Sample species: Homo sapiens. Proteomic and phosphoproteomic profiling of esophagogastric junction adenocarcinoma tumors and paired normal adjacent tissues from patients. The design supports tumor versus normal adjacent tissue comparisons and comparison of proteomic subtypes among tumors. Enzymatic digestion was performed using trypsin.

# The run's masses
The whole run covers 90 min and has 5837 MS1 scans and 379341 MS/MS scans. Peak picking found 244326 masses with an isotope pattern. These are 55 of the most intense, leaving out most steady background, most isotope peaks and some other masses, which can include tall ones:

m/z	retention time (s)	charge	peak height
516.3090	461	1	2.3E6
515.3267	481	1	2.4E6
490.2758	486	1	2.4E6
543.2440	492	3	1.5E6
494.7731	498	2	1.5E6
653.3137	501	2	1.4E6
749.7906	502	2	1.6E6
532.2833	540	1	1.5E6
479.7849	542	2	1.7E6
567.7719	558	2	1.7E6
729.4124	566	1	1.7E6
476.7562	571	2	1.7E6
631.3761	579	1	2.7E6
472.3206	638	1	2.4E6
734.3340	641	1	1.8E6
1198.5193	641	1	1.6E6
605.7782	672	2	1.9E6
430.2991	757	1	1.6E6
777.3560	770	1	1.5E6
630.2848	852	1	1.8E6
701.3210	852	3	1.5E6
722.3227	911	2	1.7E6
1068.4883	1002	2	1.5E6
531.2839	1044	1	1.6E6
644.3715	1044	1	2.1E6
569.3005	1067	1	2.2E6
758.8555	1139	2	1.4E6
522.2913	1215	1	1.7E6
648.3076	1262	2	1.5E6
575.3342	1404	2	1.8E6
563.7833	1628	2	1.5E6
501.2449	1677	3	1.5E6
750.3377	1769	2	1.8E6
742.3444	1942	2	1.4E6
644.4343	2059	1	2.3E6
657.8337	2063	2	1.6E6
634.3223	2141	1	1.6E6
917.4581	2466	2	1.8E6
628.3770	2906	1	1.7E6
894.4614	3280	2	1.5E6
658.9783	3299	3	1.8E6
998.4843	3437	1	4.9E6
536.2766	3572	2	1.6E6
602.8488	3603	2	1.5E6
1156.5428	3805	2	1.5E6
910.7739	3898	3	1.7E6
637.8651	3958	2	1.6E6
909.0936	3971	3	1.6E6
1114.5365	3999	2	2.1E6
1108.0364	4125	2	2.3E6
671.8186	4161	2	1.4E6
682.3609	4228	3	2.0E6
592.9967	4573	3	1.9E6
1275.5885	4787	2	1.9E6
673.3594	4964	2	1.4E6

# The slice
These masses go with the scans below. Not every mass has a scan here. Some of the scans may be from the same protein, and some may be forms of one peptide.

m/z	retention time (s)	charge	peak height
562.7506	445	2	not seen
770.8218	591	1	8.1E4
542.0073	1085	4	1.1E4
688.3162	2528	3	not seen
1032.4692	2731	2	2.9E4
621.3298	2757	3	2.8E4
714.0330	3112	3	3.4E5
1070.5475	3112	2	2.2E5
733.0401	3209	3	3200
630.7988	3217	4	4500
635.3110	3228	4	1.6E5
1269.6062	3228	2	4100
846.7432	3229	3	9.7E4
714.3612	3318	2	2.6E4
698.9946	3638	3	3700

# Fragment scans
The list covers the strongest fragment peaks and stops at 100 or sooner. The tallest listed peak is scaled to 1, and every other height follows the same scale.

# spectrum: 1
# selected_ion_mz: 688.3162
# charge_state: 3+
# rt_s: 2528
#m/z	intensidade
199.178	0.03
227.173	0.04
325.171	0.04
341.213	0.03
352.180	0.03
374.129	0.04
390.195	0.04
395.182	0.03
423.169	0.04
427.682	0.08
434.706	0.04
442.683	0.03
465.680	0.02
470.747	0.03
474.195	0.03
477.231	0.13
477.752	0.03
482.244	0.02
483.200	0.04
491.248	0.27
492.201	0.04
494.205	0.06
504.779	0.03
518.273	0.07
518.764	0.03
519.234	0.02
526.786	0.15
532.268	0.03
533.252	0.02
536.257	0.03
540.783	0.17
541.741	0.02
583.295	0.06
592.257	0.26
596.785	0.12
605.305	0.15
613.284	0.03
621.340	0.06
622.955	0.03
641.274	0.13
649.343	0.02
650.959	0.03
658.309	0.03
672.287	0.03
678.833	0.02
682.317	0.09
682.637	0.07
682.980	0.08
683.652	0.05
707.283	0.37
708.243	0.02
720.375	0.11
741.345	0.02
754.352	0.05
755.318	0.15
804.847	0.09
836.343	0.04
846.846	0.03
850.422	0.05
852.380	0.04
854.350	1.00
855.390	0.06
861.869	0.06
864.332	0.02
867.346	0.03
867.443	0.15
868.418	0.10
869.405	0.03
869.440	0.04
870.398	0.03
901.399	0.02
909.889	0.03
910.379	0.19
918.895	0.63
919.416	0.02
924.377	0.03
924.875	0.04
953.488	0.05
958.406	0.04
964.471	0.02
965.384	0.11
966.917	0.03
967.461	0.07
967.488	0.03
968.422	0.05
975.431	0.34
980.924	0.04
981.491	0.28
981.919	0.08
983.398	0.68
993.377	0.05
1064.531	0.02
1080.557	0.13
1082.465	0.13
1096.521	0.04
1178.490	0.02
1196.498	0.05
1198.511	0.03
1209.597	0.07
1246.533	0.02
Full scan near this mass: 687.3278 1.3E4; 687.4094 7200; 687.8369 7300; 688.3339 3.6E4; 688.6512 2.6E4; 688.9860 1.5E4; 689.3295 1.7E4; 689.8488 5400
Match: ILNNGHAFNVEFDDSQDK (prob. 99%)
From: Carbonic anhydrase 2 (CA2, P00918)
Ion assignments:
199.178	a2
227.173	b2
325.171	b6++
341.213	b3
352.180	b7-NH3++
390.195	y3
427.682	y7++
477.231	y4
482.244	b9-H2O++
483.200	y8-H2O++
491.248	b9++
492.201	y8++
532.268	b10-NH3++
540.783	b10++
541.741	y9++
592.257	y5
596.785	b11-NH3++
605.305	b11++
649.343	b6
672.287	y11++
678.833	b12++
682.317	prec-H2O+++
682.637	prec-NH3+++
707.283	y6
720.375	b7
804.847	y14++
836.343	y7-H2O
850.422	b8-NH3
854.350	y7
861.869	y15++
867.443	b8
901.399	b16++
909.889	y16-H2O++
910.379	y16-NH3++
918.895	y16++
953.488	a9
964.471	b9-NH3
965.384	y8-H2O
966.917	y17-NH3++
975.431	y17++
981.491	b9
983.398	y8
1080.557	b10
1082.465	y9
1178.490	y10-H2O
1196.498	y10
1209.597	b11

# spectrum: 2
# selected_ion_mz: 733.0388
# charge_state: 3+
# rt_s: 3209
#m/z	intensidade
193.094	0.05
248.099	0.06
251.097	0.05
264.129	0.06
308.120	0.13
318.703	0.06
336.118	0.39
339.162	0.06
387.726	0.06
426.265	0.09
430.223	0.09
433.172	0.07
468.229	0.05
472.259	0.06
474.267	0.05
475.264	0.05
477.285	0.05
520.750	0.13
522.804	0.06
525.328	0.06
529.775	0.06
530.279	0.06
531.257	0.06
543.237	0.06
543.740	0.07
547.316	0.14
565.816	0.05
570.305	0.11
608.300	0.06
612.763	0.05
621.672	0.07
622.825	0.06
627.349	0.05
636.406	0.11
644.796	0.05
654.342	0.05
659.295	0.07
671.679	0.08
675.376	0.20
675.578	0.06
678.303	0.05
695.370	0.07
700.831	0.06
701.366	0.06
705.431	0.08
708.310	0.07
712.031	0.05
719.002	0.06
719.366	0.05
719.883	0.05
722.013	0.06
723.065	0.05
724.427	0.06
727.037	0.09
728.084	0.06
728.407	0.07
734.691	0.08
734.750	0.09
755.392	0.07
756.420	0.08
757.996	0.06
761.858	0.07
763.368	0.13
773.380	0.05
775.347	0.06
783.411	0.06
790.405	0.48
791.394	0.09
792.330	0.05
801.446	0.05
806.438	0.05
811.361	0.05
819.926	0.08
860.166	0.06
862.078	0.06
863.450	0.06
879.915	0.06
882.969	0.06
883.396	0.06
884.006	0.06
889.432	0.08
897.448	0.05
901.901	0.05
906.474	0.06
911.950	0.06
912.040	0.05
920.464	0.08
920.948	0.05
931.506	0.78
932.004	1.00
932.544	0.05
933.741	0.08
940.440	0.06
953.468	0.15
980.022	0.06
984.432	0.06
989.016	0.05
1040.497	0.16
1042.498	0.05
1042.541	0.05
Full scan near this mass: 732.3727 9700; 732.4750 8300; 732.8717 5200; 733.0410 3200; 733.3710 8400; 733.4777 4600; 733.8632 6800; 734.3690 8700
Match: (+57.02)-YDPSLKPLSVSYDQATSLR (prob. 85%)
From: Carbonic anhydrase 2 (CA2, P00918)
Ion assignments:
193.094	a1
308.120	a2
336.118	b2
433.172	b3
468.229	y8-H2O++
520.750	y9++
529.775	b9++
530.279	b9++ M+1
547.316	y5
570.305	b10-H2O++
622.825	b11++
636.406	int. PSLKPL
675.376	y6
727.037	prec-H2O+++
773.380	y7-NH3
790.405	y7
882.969	y16++
911.950	b16++
931.506	y17++
932.004	y17++ M+1
953.468	y8
980.022	y18-H2O++
989.016	y18++
1040.497	y9

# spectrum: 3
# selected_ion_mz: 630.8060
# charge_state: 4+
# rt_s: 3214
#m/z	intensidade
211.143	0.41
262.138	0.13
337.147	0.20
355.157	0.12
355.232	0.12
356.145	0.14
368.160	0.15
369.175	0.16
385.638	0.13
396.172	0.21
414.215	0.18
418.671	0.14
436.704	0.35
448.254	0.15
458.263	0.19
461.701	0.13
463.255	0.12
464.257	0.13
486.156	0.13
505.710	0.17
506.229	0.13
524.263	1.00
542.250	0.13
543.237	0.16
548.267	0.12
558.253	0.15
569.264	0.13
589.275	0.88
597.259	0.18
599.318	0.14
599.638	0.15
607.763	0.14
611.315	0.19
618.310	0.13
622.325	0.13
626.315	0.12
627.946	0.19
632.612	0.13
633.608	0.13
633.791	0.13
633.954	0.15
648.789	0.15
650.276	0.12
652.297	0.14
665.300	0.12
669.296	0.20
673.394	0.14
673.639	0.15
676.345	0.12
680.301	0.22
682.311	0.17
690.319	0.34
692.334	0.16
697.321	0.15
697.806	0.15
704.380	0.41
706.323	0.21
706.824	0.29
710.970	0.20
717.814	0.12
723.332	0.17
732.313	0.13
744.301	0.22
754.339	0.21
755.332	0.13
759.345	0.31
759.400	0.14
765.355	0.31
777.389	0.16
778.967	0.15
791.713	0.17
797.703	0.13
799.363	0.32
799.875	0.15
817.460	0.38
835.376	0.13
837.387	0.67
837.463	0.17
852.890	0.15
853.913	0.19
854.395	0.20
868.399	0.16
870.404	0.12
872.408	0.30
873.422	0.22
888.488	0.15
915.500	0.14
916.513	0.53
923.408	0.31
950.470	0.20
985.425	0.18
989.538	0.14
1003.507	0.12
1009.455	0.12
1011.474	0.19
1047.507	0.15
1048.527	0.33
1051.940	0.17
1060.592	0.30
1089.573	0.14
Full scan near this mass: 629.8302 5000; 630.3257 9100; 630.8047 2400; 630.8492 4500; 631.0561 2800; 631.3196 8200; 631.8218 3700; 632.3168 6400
Match: LIQFHFHWGS(-18.01)LDGQGSEHTVDK (prob. 25%); LIQFHFHWGSLD(-18.01)GQGSEHTVDK (prob. 10%)
From: Carbonic anhydrase 2 (CA2, P00918), if the peptide is right
Ion assignments, assuming the first:
262.138	y2
355.232	b3
436.704	y8++
542.250	y19++++
599.318	y5
618.310	b10++
622.325	b5-NH3
627.946	y17+++
669.296	y13-NH3++
673.639	y18+++
697.321	y14-H2O++
697.806	y14-NH3++
706.323	y14++
706.824	y14++ M+1
765.355	y20+++
799.363	y15++
854.395	y8-H2O
872.408	y8

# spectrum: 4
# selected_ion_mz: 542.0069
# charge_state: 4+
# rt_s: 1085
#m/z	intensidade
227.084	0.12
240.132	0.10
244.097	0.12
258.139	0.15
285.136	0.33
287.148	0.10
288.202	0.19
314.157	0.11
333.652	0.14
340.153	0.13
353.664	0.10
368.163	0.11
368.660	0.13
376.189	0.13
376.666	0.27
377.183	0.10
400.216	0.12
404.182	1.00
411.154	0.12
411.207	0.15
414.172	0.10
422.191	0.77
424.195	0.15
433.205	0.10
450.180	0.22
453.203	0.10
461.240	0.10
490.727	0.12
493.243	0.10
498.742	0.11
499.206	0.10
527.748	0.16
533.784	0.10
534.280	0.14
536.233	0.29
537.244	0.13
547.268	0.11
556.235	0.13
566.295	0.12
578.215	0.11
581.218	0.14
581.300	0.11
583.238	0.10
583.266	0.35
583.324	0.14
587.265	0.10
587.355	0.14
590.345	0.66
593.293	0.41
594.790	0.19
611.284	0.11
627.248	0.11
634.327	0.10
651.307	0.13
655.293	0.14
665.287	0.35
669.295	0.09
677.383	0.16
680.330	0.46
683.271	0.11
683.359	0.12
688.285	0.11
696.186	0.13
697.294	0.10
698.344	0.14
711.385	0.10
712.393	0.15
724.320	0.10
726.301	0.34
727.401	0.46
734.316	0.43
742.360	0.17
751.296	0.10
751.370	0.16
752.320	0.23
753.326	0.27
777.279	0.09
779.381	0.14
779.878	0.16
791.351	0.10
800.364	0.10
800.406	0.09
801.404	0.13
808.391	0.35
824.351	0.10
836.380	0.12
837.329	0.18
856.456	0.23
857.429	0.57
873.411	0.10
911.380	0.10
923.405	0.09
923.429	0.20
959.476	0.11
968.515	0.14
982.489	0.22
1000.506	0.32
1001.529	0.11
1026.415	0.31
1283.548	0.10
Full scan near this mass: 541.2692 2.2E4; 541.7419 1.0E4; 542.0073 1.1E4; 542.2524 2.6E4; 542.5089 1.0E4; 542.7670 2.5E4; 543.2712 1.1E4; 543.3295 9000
Match: HFHWGSLDGQGSEHTVDKK (prob. 99%)
From: Carbonic anhydrase 2 (CA2, P00918)
Ion assignments:
285.136	b2
376.666	b6++
404.182	b3-H2O
422.191	b3
424.195	b7-H2O++
433.205	b7++
490.727	b8++
583.266	b10++
590.345	y5
593.293	y11++
655.293	b12++
665.287	b5
698.344	y13-H2O++
727.401	y6
734.316	b6-H2O
742.360	y14-NH3++
752.320	b6
779.381	y15++
779.878	y15++ M+1
856.456	y7
982.489	y9-H2O
1000.506	y9

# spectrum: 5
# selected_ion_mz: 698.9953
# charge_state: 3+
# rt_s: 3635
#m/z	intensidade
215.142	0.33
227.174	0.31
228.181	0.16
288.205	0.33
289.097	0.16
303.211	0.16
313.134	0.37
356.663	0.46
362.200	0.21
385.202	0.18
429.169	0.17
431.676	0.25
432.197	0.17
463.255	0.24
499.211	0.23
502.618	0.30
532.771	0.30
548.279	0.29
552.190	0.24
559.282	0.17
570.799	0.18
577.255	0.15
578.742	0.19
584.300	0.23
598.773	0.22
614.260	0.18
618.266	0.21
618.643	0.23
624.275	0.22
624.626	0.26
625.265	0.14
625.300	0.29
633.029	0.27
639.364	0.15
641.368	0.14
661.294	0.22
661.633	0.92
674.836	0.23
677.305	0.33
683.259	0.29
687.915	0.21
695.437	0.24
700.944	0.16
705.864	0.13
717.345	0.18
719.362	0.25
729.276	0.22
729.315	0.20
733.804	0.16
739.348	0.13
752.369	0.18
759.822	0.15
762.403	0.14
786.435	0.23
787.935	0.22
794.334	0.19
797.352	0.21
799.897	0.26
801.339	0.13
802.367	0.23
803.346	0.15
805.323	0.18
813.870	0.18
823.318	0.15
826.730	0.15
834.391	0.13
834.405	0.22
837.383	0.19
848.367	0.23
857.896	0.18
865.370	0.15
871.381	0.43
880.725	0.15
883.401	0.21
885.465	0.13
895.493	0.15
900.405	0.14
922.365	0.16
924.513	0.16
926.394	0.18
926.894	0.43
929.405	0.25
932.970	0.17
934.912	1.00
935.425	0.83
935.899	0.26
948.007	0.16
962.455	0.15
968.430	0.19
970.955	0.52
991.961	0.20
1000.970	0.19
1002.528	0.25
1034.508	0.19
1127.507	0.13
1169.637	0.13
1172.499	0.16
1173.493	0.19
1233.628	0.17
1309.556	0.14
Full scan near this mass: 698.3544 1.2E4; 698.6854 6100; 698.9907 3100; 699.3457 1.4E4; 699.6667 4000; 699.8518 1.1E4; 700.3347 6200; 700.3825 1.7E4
Match: LIQFHFHWGSLDGQGSEH (prob. 85%)
From: Carbonic anhydrase 2 (CA2, P00918)
Ion assignments:
227.174	b2
385.202	b6-NH3++
429.169	y4
614.260	y6
639.364	b5
729.276	y7
786.435	b6
797.352	y14++
926.394	y16-NH3++
929.405	y9
934.912	y16++
1172.499	y11
1173.493	y11 M+1
1309.556	y12

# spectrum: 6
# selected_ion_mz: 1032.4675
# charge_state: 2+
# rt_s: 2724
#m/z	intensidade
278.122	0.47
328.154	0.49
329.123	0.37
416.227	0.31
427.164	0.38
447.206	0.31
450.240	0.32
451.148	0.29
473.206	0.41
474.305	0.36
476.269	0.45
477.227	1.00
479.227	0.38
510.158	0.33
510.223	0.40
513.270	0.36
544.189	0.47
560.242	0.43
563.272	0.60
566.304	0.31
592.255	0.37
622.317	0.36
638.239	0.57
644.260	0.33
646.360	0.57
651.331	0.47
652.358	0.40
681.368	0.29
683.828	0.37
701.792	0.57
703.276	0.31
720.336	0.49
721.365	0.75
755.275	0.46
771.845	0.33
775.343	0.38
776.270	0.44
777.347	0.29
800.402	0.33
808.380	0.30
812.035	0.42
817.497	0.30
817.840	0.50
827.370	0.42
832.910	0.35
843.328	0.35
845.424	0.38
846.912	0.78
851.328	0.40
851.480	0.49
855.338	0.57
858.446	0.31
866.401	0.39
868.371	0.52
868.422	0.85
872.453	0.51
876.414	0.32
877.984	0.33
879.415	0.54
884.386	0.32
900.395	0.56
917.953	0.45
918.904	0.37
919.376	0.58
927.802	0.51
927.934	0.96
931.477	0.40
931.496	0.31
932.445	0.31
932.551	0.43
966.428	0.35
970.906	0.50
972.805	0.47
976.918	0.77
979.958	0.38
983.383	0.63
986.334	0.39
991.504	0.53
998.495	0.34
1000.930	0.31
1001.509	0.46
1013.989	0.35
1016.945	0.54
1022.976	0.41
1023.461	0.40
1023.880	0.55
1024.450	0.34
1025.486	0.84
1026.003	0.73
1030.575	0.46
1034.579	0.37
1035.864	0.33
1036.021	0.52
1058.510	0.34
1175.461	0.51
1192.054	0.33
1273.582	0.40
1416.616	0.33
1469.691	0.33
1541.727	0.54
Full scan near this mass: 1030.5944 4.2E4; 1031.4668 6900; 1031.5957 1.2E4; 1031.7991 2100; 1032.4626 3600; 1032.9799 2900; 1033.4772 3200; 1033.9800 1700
Match: ILNN(+0.98)GHAFNVEFDDSQDK (prob. 40%)
From: Carbonic anhydrase 2 (CA2, P00918), if the peptide is right
Ion assignments:
477.227	y4
513.270	b5
592.255	y5
721.365	b7
868.422	b8
919.376	y16++
983.383	y8
1023.461	prec-H2O++

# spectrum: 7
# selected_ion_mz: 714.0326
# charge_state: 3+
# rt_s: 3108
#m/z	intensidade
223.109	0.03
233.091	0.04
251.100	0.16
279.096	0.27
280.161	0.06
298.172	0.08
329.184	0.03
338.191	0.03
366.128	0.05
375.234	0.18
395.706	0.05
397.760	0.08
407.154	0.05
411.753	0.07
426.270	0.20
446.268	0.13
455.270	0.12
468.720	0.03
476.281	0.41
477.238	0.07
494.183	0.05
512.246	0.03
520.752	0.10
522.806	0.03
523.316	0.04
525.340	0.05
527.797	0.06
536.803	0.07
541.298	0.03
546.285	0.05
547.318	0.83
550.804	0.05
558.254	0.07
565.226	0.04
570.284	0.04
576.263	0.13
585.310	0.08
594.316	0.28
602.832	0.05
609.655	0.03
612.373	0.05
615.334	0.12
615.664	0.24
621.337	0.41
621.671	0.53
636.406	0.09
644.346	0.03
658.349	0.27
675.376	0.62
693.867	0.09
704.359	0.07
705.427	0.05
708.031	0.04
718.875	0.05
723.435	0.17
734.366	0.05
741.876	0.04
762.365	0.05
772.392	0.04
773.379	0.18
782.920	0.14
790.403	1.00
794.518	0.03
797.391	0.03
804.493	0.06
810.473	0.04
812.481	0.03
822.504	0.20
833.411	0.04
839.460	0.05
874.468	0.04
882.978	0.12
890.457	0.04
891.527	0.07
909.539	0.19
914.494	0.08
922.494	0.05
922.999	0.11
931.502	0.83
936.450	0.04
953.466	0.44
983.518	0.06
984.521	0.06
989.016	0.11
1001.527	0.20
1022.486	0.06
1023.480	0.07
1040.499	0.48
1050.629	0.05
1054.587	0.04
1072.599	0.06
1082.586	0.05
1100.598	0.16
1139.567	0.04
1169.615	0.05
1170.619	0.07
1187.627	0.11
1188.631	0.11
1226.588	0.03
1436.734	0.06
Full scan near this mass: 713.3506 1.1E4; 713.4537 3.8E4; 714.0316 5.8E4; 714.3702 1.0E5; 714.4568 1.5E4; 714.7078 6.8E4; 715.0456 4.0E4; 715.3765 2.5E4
Relative to scan 2, this peptide measures about 57.02 Da lighter. Shared peaks include scan 2's y6, y7, y8, y9, y9++, y16++, y17++ and y18++. Moved by the same mass, divided by the ion's charge: scan 2's b2 to 279.096, b11++ to 594.316.
Match: YDPSLKPLSVSYDQATSLR (prob. 99%)
From: Carbonic anhydrase 2 (CA2, P00918)
Ion assignments:
251.100	a2
279.096	b2
298.172	int. PSL
329.184	y6-H2O++
338.191	y6++
366.128	int. SYD
375.234	y3
395.706	y7++
407.154	int. YDQ
426.270	int. PSLK
468.720	y8-NH3++
476.281	y4
477.238	y8++
494.183	int. SYDQ
520.752	y9++
547.318	y5
550.804	b10++
558.254	b5-H2O
570.284	y10++
576.263	b5
585.310	b11-H2O++
594.316	b11++
621.337	y17+++
621.671	y17+++ M+1
636.406	int. PSLKPL
658.349	y6-NH3
675.376	y6
704.359	b6
708.031	prec-H2O+++
718.875	y13++
772.392	y7-H2O
773.379	y7-NH3
782.920	y14++
790.403	y7
797.391	b14++
839.460	y15++
874.468	y16-NH3++
882.978	y16++
914.494	b8
922.494	y17-H2O++
922.999	y17-H2O++ M+1
931.502	y17++
953.466	y8
983.518	b9-H2O
984.521	b9-H2O M+1
989.016	y18++
1001.527	b9
1022.486	y9-H2O
1023.480	y9-H2O M+1
1040.499	y9
1072.599	a10
1082.586	b10-H2O
1100.598	b10
1139.567	y10
1169.615	b11-H2O
1170.619	b11-H2O M+1
1187.627	b11
1188.631	b11 M+1
1226.588	y11
1436.734	y13

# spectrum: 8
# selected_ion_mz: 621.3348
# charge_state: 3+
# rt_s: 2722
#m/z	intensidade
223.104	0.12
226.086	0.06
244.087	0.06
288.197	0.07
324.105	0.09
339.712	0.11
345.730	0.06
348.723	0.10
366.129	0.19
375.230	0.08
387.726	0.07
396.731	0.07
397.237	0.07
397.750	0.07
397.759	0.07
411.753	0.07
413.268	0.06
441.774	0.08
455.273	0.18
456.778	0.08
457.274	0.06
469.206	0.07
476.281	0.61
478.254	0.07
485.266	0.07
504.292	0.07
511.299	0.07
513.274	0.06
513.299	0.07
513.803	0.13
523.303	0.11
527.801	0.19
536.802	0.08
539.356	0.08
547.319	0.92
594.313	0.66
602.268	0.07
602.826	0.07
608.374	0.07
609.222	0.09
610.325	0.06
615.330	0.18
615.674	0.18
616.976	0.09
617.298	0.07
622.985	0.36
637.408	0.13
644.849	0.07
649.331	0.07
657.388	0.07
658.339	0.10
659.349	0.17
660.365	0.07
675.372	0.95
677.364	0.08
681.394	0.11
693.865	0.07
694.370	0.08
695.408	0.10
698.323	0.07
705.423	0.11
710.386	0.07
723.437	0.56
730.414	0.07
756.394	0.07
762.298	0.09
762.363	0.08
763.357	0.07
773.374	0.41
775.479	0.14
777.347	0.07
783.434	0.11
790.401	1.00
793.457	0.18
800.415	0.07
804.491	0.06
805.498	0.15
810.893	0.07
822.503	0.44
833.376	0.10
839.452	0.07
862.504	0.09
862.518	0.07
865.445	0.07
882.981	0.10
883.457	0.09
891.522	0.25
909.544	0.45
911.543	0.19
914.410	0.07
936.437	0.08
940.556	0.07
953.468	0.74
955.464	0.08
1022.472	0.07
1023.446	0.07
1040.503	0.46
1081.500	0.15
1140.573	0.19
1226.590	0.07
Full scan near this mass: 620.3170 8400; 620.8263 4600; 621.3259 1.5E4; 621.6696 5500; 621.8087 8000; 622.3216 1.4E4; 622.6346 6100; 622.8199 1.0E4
Compared with scan 7, this peptide measures about 278.09 Da lighter. Recurring here: that scan's y5, y6, y7, y8, y9, y11, y15++ and y16++. Shifted by that mass, divided by the ion's charge: scan 7's b9 to 723.437 (b7 here), b10 to 822.503 (b8 here), b10++ to 411.753 (b8++ here), b11 to 909.544 (b9 here), b11++ to 455.273 (b9++ here).
Match: PSLKPLSVSYDQATSLR (prob. 99%)
From: Carbonic anhydrase 2 (CA2, P00918)
Ion assignments:
288.197	y2
366.129	int. SYD
375.230	y3
411.753	b8++
455.273	b9++
476.281	y4
527.801	b10-H2O++
536.802	b10++
547.319	y5
594.313	b11++
615.330	prec-H2O+++
615.674	prec-NH3+++
649.331	b12-H2O++
658.339	b12++
675.372	y6
693.865	b13++
694.370	b13++ M+1
705.423	b7-H2O
723.437	b7
773.374	y7-NH3
790.401	y7
804.491	b8-H2O
805.498	b8-NH3
822.503	b8
839.452	y15++
882.981	y16++
891.522	b9-H2O
909.544	b9
936.437	y8-NH3
953.468	y8
1022.472	y9-H2O
1040.503	y9
1226.590	y11

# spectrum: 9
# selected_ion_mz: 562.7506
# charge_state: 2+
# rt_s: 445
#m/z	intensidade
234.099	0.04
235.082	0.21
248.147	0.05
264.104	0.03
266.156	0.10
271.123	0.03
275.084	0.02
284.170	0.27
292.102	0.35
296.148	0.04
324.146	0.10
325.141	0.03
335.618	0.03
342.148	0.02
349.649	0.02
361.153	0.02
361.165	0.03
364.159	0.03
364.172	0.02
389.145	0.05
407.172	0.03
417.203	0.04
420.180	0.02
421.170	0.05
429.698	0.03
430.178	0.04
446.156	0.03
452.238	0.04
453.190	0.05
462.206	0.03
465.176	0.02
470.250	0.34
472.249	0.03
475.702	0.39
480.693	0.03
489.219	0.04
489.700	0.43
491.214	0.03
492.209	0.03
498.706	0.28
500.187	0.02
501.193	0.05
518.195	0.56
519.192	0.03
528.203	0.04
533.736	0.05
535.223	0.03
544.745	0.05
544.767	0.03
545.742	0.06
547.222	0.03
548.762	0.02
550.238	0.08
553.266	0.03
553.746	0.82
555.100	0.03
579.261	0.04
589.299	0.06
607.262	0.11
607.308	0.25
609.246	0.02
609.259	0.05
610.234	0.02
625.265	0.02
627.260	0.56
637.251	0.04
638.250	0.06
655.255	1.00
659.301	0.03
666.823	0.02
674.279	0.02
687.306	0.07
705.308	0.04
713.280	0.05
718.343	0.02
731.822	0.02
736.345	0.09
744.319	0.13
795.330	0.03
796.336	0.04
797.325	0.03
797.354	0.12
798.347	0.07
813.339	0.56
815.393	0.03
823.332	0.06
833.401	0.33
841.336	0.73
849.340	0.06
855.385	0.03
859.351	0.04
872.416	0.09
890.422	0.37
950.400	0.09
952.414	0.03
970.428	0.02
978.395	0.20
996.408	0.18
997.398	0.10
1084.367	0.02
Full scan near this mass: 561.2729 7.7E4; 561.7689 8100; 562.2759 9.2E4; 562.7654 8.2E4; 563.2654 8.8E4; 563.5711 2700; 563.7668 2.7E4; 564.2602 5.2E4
Match: HN(-17.03)GPEHWHK (prob. 75%)
From: Carbonic anhydrase 2 (CA2, P00918), if the peptide is right
Ion assignments:
235.082	b2
284.170	y2
292.102	b3
296.148	int. HW-CO
324.146	int. HW
364.159	int. PEH
417.203	y6++
421.170	b7++
452.238	y3-H2O
470.250	y3
480.693	b8-H2O++
489.700	b8++
500.187	b5-H2O
518.195	b5
550.238	int. PEHW
553.746	prec-H2O++
589.299	y4-H2O
607.308	y4
627.260	a6
637.251	b6-H2O
655.255	b6
718.343	y5-H2O
736.345	y5
813.339	a7
815.393	y6-H2O
823.332	b7-H2O
833.401	y6
841.336	b7
872.416	y7-H2O
890.422	y7
950.400	a8
978.395	b8

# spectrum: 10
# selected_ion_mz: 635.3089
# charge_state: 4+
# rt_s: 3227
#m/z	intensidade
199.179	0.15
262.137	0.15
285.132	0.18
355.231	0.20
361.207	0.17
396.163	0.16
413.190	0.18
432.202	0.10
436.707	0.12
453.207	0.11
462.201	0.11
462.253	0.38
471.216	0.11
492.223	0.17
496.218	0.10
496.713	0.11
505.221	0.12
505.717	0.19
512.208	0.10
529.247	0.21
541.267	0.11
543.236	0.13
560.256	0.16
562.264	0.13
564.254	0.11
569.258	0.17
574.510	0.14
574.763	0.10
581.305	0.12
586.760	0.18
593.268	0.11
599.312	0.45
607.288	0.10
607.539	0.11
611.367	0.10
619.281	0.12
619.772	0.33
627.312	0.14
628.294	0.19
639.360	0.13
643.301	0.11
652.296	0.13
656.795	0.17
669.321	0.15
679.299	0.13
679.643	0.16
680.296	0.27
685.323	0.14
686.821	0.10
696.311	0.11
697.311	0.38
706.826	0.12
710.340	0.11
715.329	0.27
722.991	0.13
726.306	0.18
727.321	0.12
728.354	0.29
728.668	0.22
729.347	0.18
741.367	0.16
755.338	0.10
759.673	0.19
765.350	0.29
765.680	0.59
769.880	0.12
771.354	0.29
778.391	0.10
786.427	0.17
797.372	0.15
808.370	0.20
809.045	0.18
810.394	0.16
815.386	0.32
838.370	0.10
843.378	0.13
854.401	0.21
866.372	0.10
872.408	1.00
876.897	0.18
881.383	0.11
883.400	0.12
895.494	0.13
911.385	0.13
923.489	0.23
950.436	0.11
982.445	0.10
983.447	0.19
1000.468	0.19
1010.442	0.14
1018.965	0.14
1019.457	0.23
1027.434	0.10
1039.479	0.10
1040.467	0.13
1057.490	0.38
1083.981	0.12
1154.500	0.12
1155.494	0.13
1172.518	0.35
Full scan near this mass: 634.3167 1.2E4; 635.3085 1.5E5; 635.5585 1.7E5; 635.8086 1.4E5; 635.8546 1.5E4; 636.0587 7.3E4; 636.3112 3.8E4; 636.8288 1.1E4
Relative to scan 5, the neutral mass is about 443.24 Da heavier. Recurring here: scan 5's b5 and b6. Shifted by that mass, divided by the ion's charge: scan 5's y4 to 872.408 (y8 here), y6 to 1057.490 (y10 here), y7 to 1172.518 (y11 here), y14++ to 1018.965 (y18++ here).
Match: LIQFHFHWGSLDGQGSEHTVDK (prob. 99%)
From: Carbonic anhydrase 2 (CA2, P00918)
Ion assignments:
199.179	a2
262.137	y2
285.132	int. FH
355.231	b3
361.207	y3
413.190	int. QFH
432.202	int. FHF
436.707	y8++
453.207	int. HTVD
462.253	y4
471.216	int. FHW
492.223	y9-NH3++
529.247	y10++
560.256	int. QFHF
569.258	int. FHFH
581.305	y5-H2O
586.760	y11++
599.312	y5
611.367	a5
627.312	b10++
639.360	b5
643.301	y12++
679.643	y18+++
686.821	y13++
710.340	y6-H2O
715.329	y14++
728.354	y6
728.668	y19+++
741.367	b12++
769.880	b13++
771.354	y20+++
786.427	b6
797.372	y7-H2O
808.370	y15++
809.045	y21+++
815.386	y7
854.401	y8-H2O
872.408	y8
876.897	y16++
895.494	a7
923.489	b7
950.436	y17++
982.445	y9-H2O
983.447	y9-NH3
1000.468	y9
1010.442	y18-NH3++
1018.965	y18++
1039.479	y10-H2O
1040.467	y10-NH3
1057.490	y10
1083.981	y19-NH3++
1154.500	y11-H2O
1155.494	y11-NH3
1172.518	y11

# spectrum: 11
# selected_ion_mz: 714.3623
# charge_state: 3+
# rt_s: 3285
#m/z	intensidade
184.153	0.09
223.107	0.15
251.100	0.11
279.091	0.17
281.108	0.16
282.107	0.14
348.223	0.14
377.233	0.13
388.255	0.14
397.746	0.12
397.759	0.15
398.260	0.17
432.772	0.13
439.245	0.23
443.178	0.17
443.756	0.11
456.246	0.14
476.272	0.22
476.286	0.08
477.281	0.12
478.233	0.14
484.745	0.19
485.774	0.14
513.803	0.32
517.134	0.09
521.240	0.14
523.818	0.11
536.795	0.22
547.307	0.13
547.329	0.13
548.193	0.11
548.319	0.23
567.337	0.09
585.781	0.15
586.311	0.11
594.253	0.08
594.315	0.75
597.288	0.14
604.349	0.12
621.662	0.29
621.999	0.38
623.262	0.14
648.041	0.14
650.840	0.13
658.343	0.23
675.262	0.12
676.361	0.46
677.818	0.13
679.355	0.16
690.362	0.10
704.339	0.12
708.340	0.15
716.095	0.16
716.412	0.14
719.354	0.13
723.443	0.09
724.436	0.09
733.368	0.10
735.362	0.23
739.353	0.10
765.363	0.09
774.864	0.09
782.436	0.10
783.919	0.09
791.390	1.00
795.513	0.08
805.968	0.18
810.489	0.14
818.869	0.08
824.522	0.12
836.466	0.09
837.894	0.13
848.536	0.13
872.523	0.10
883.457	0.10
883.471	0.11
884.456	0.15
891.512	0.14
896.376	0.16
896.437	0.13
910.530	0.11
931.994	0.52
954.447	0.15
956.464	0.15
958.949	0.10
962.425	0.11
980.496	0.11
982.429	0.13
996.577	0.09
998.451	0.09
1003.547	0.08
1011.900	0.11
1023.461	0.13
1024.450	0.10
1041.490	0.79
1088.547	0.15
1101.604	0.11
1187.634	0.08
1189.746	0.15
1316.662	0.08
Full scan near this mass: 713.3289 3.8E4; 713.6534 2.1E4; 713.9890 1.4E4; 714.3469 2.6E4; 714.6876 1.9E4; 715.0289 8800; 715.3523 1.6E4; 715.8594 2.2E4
Compared with scan 7, the neutral mass is about 0.99 Da heavier. The peaks in common include that scan's b11, b11++, y4 and y5. Shifted by that mass, divided by the ion's charge: scan 7's y6 to 676.361, y7 to 791.390, y8 to 954.447, y9 to 1041.490, y9++ to 521.240.
Match: YDPSLKPLSVSYDQ(+0.98)ATSLR (prob. 99%)
From: Carbonic anhydrase 2 (CA2, P00918)
Ion assignments:
251.100	a2
476.286	y4
521.240	y9++
547.329	y5
594.315	b11++
658.343	y6-H2O
676.361	y6
719.354	y13++
733.368	b13++
791.390	y7
883.471	y16++
931.994	y17++
954.447	y8
980.496	y18-H2O++
1023.461	y9-H2O
1024.450	y9-NH3
1041.490	y9
1187.634	b11

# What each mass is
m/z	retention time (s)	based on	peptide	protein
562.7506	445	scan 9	HN(-17.03)GPEHWHK (uncertain)	CA2, if the peptide is right
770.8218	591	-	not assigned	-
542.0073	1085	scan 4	HFHWGSLDGQGSEHTVDKK	CA2
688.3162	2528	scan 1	ILNNGHAFNVEFDDSQDK	CA2
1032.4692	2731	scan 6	ILNN(+0.98)GHAFNVEFDDSQDK (only a guess)	CA2, if the peptide is right
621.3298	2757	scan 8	PSLKPLSVSYDQATSLR	CA2
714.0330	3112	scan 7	YDPSLKPLSVSYDQATSLR	CA2
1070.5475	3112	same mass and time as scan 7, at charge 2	YDPSLKPLSVSYDQATSLR	CA2
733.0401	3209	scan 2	(+57.02)-YDPSLKPLSVSYDQATSLR	CA2
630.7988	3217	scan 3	LIQFHFHWGS(-18.01)LDGQGSEHTVDK (only a guess)	CA2, if the peptide is right
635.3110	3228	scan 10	LIQFHFHWGSLDGQGSEHTVDK	CA2
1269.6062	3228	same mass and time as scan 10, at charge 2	LIQFHFHWGSLDGQGSEHTVDK	CA2
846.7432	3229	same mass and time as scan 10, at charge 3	LIQFHFHWGSLDGQGSEHTVDK	CA2
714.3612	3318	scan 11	YDPSLKPLSVSYDQ(+0.98)ATSLR	CA2
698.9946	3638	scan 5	LIQFHFHWGSLDGQGSEH	CA2

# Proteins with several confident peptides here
- Scans 1, 2, 4, 5, 7, 8, 10 and 11: 6 peptides of Carbonic anhydrase 2 (CA2, P00918). These scans cover residues 40-76 and 90-112 of its 260 residues. Scans 3, 6 and 9 may belong here too.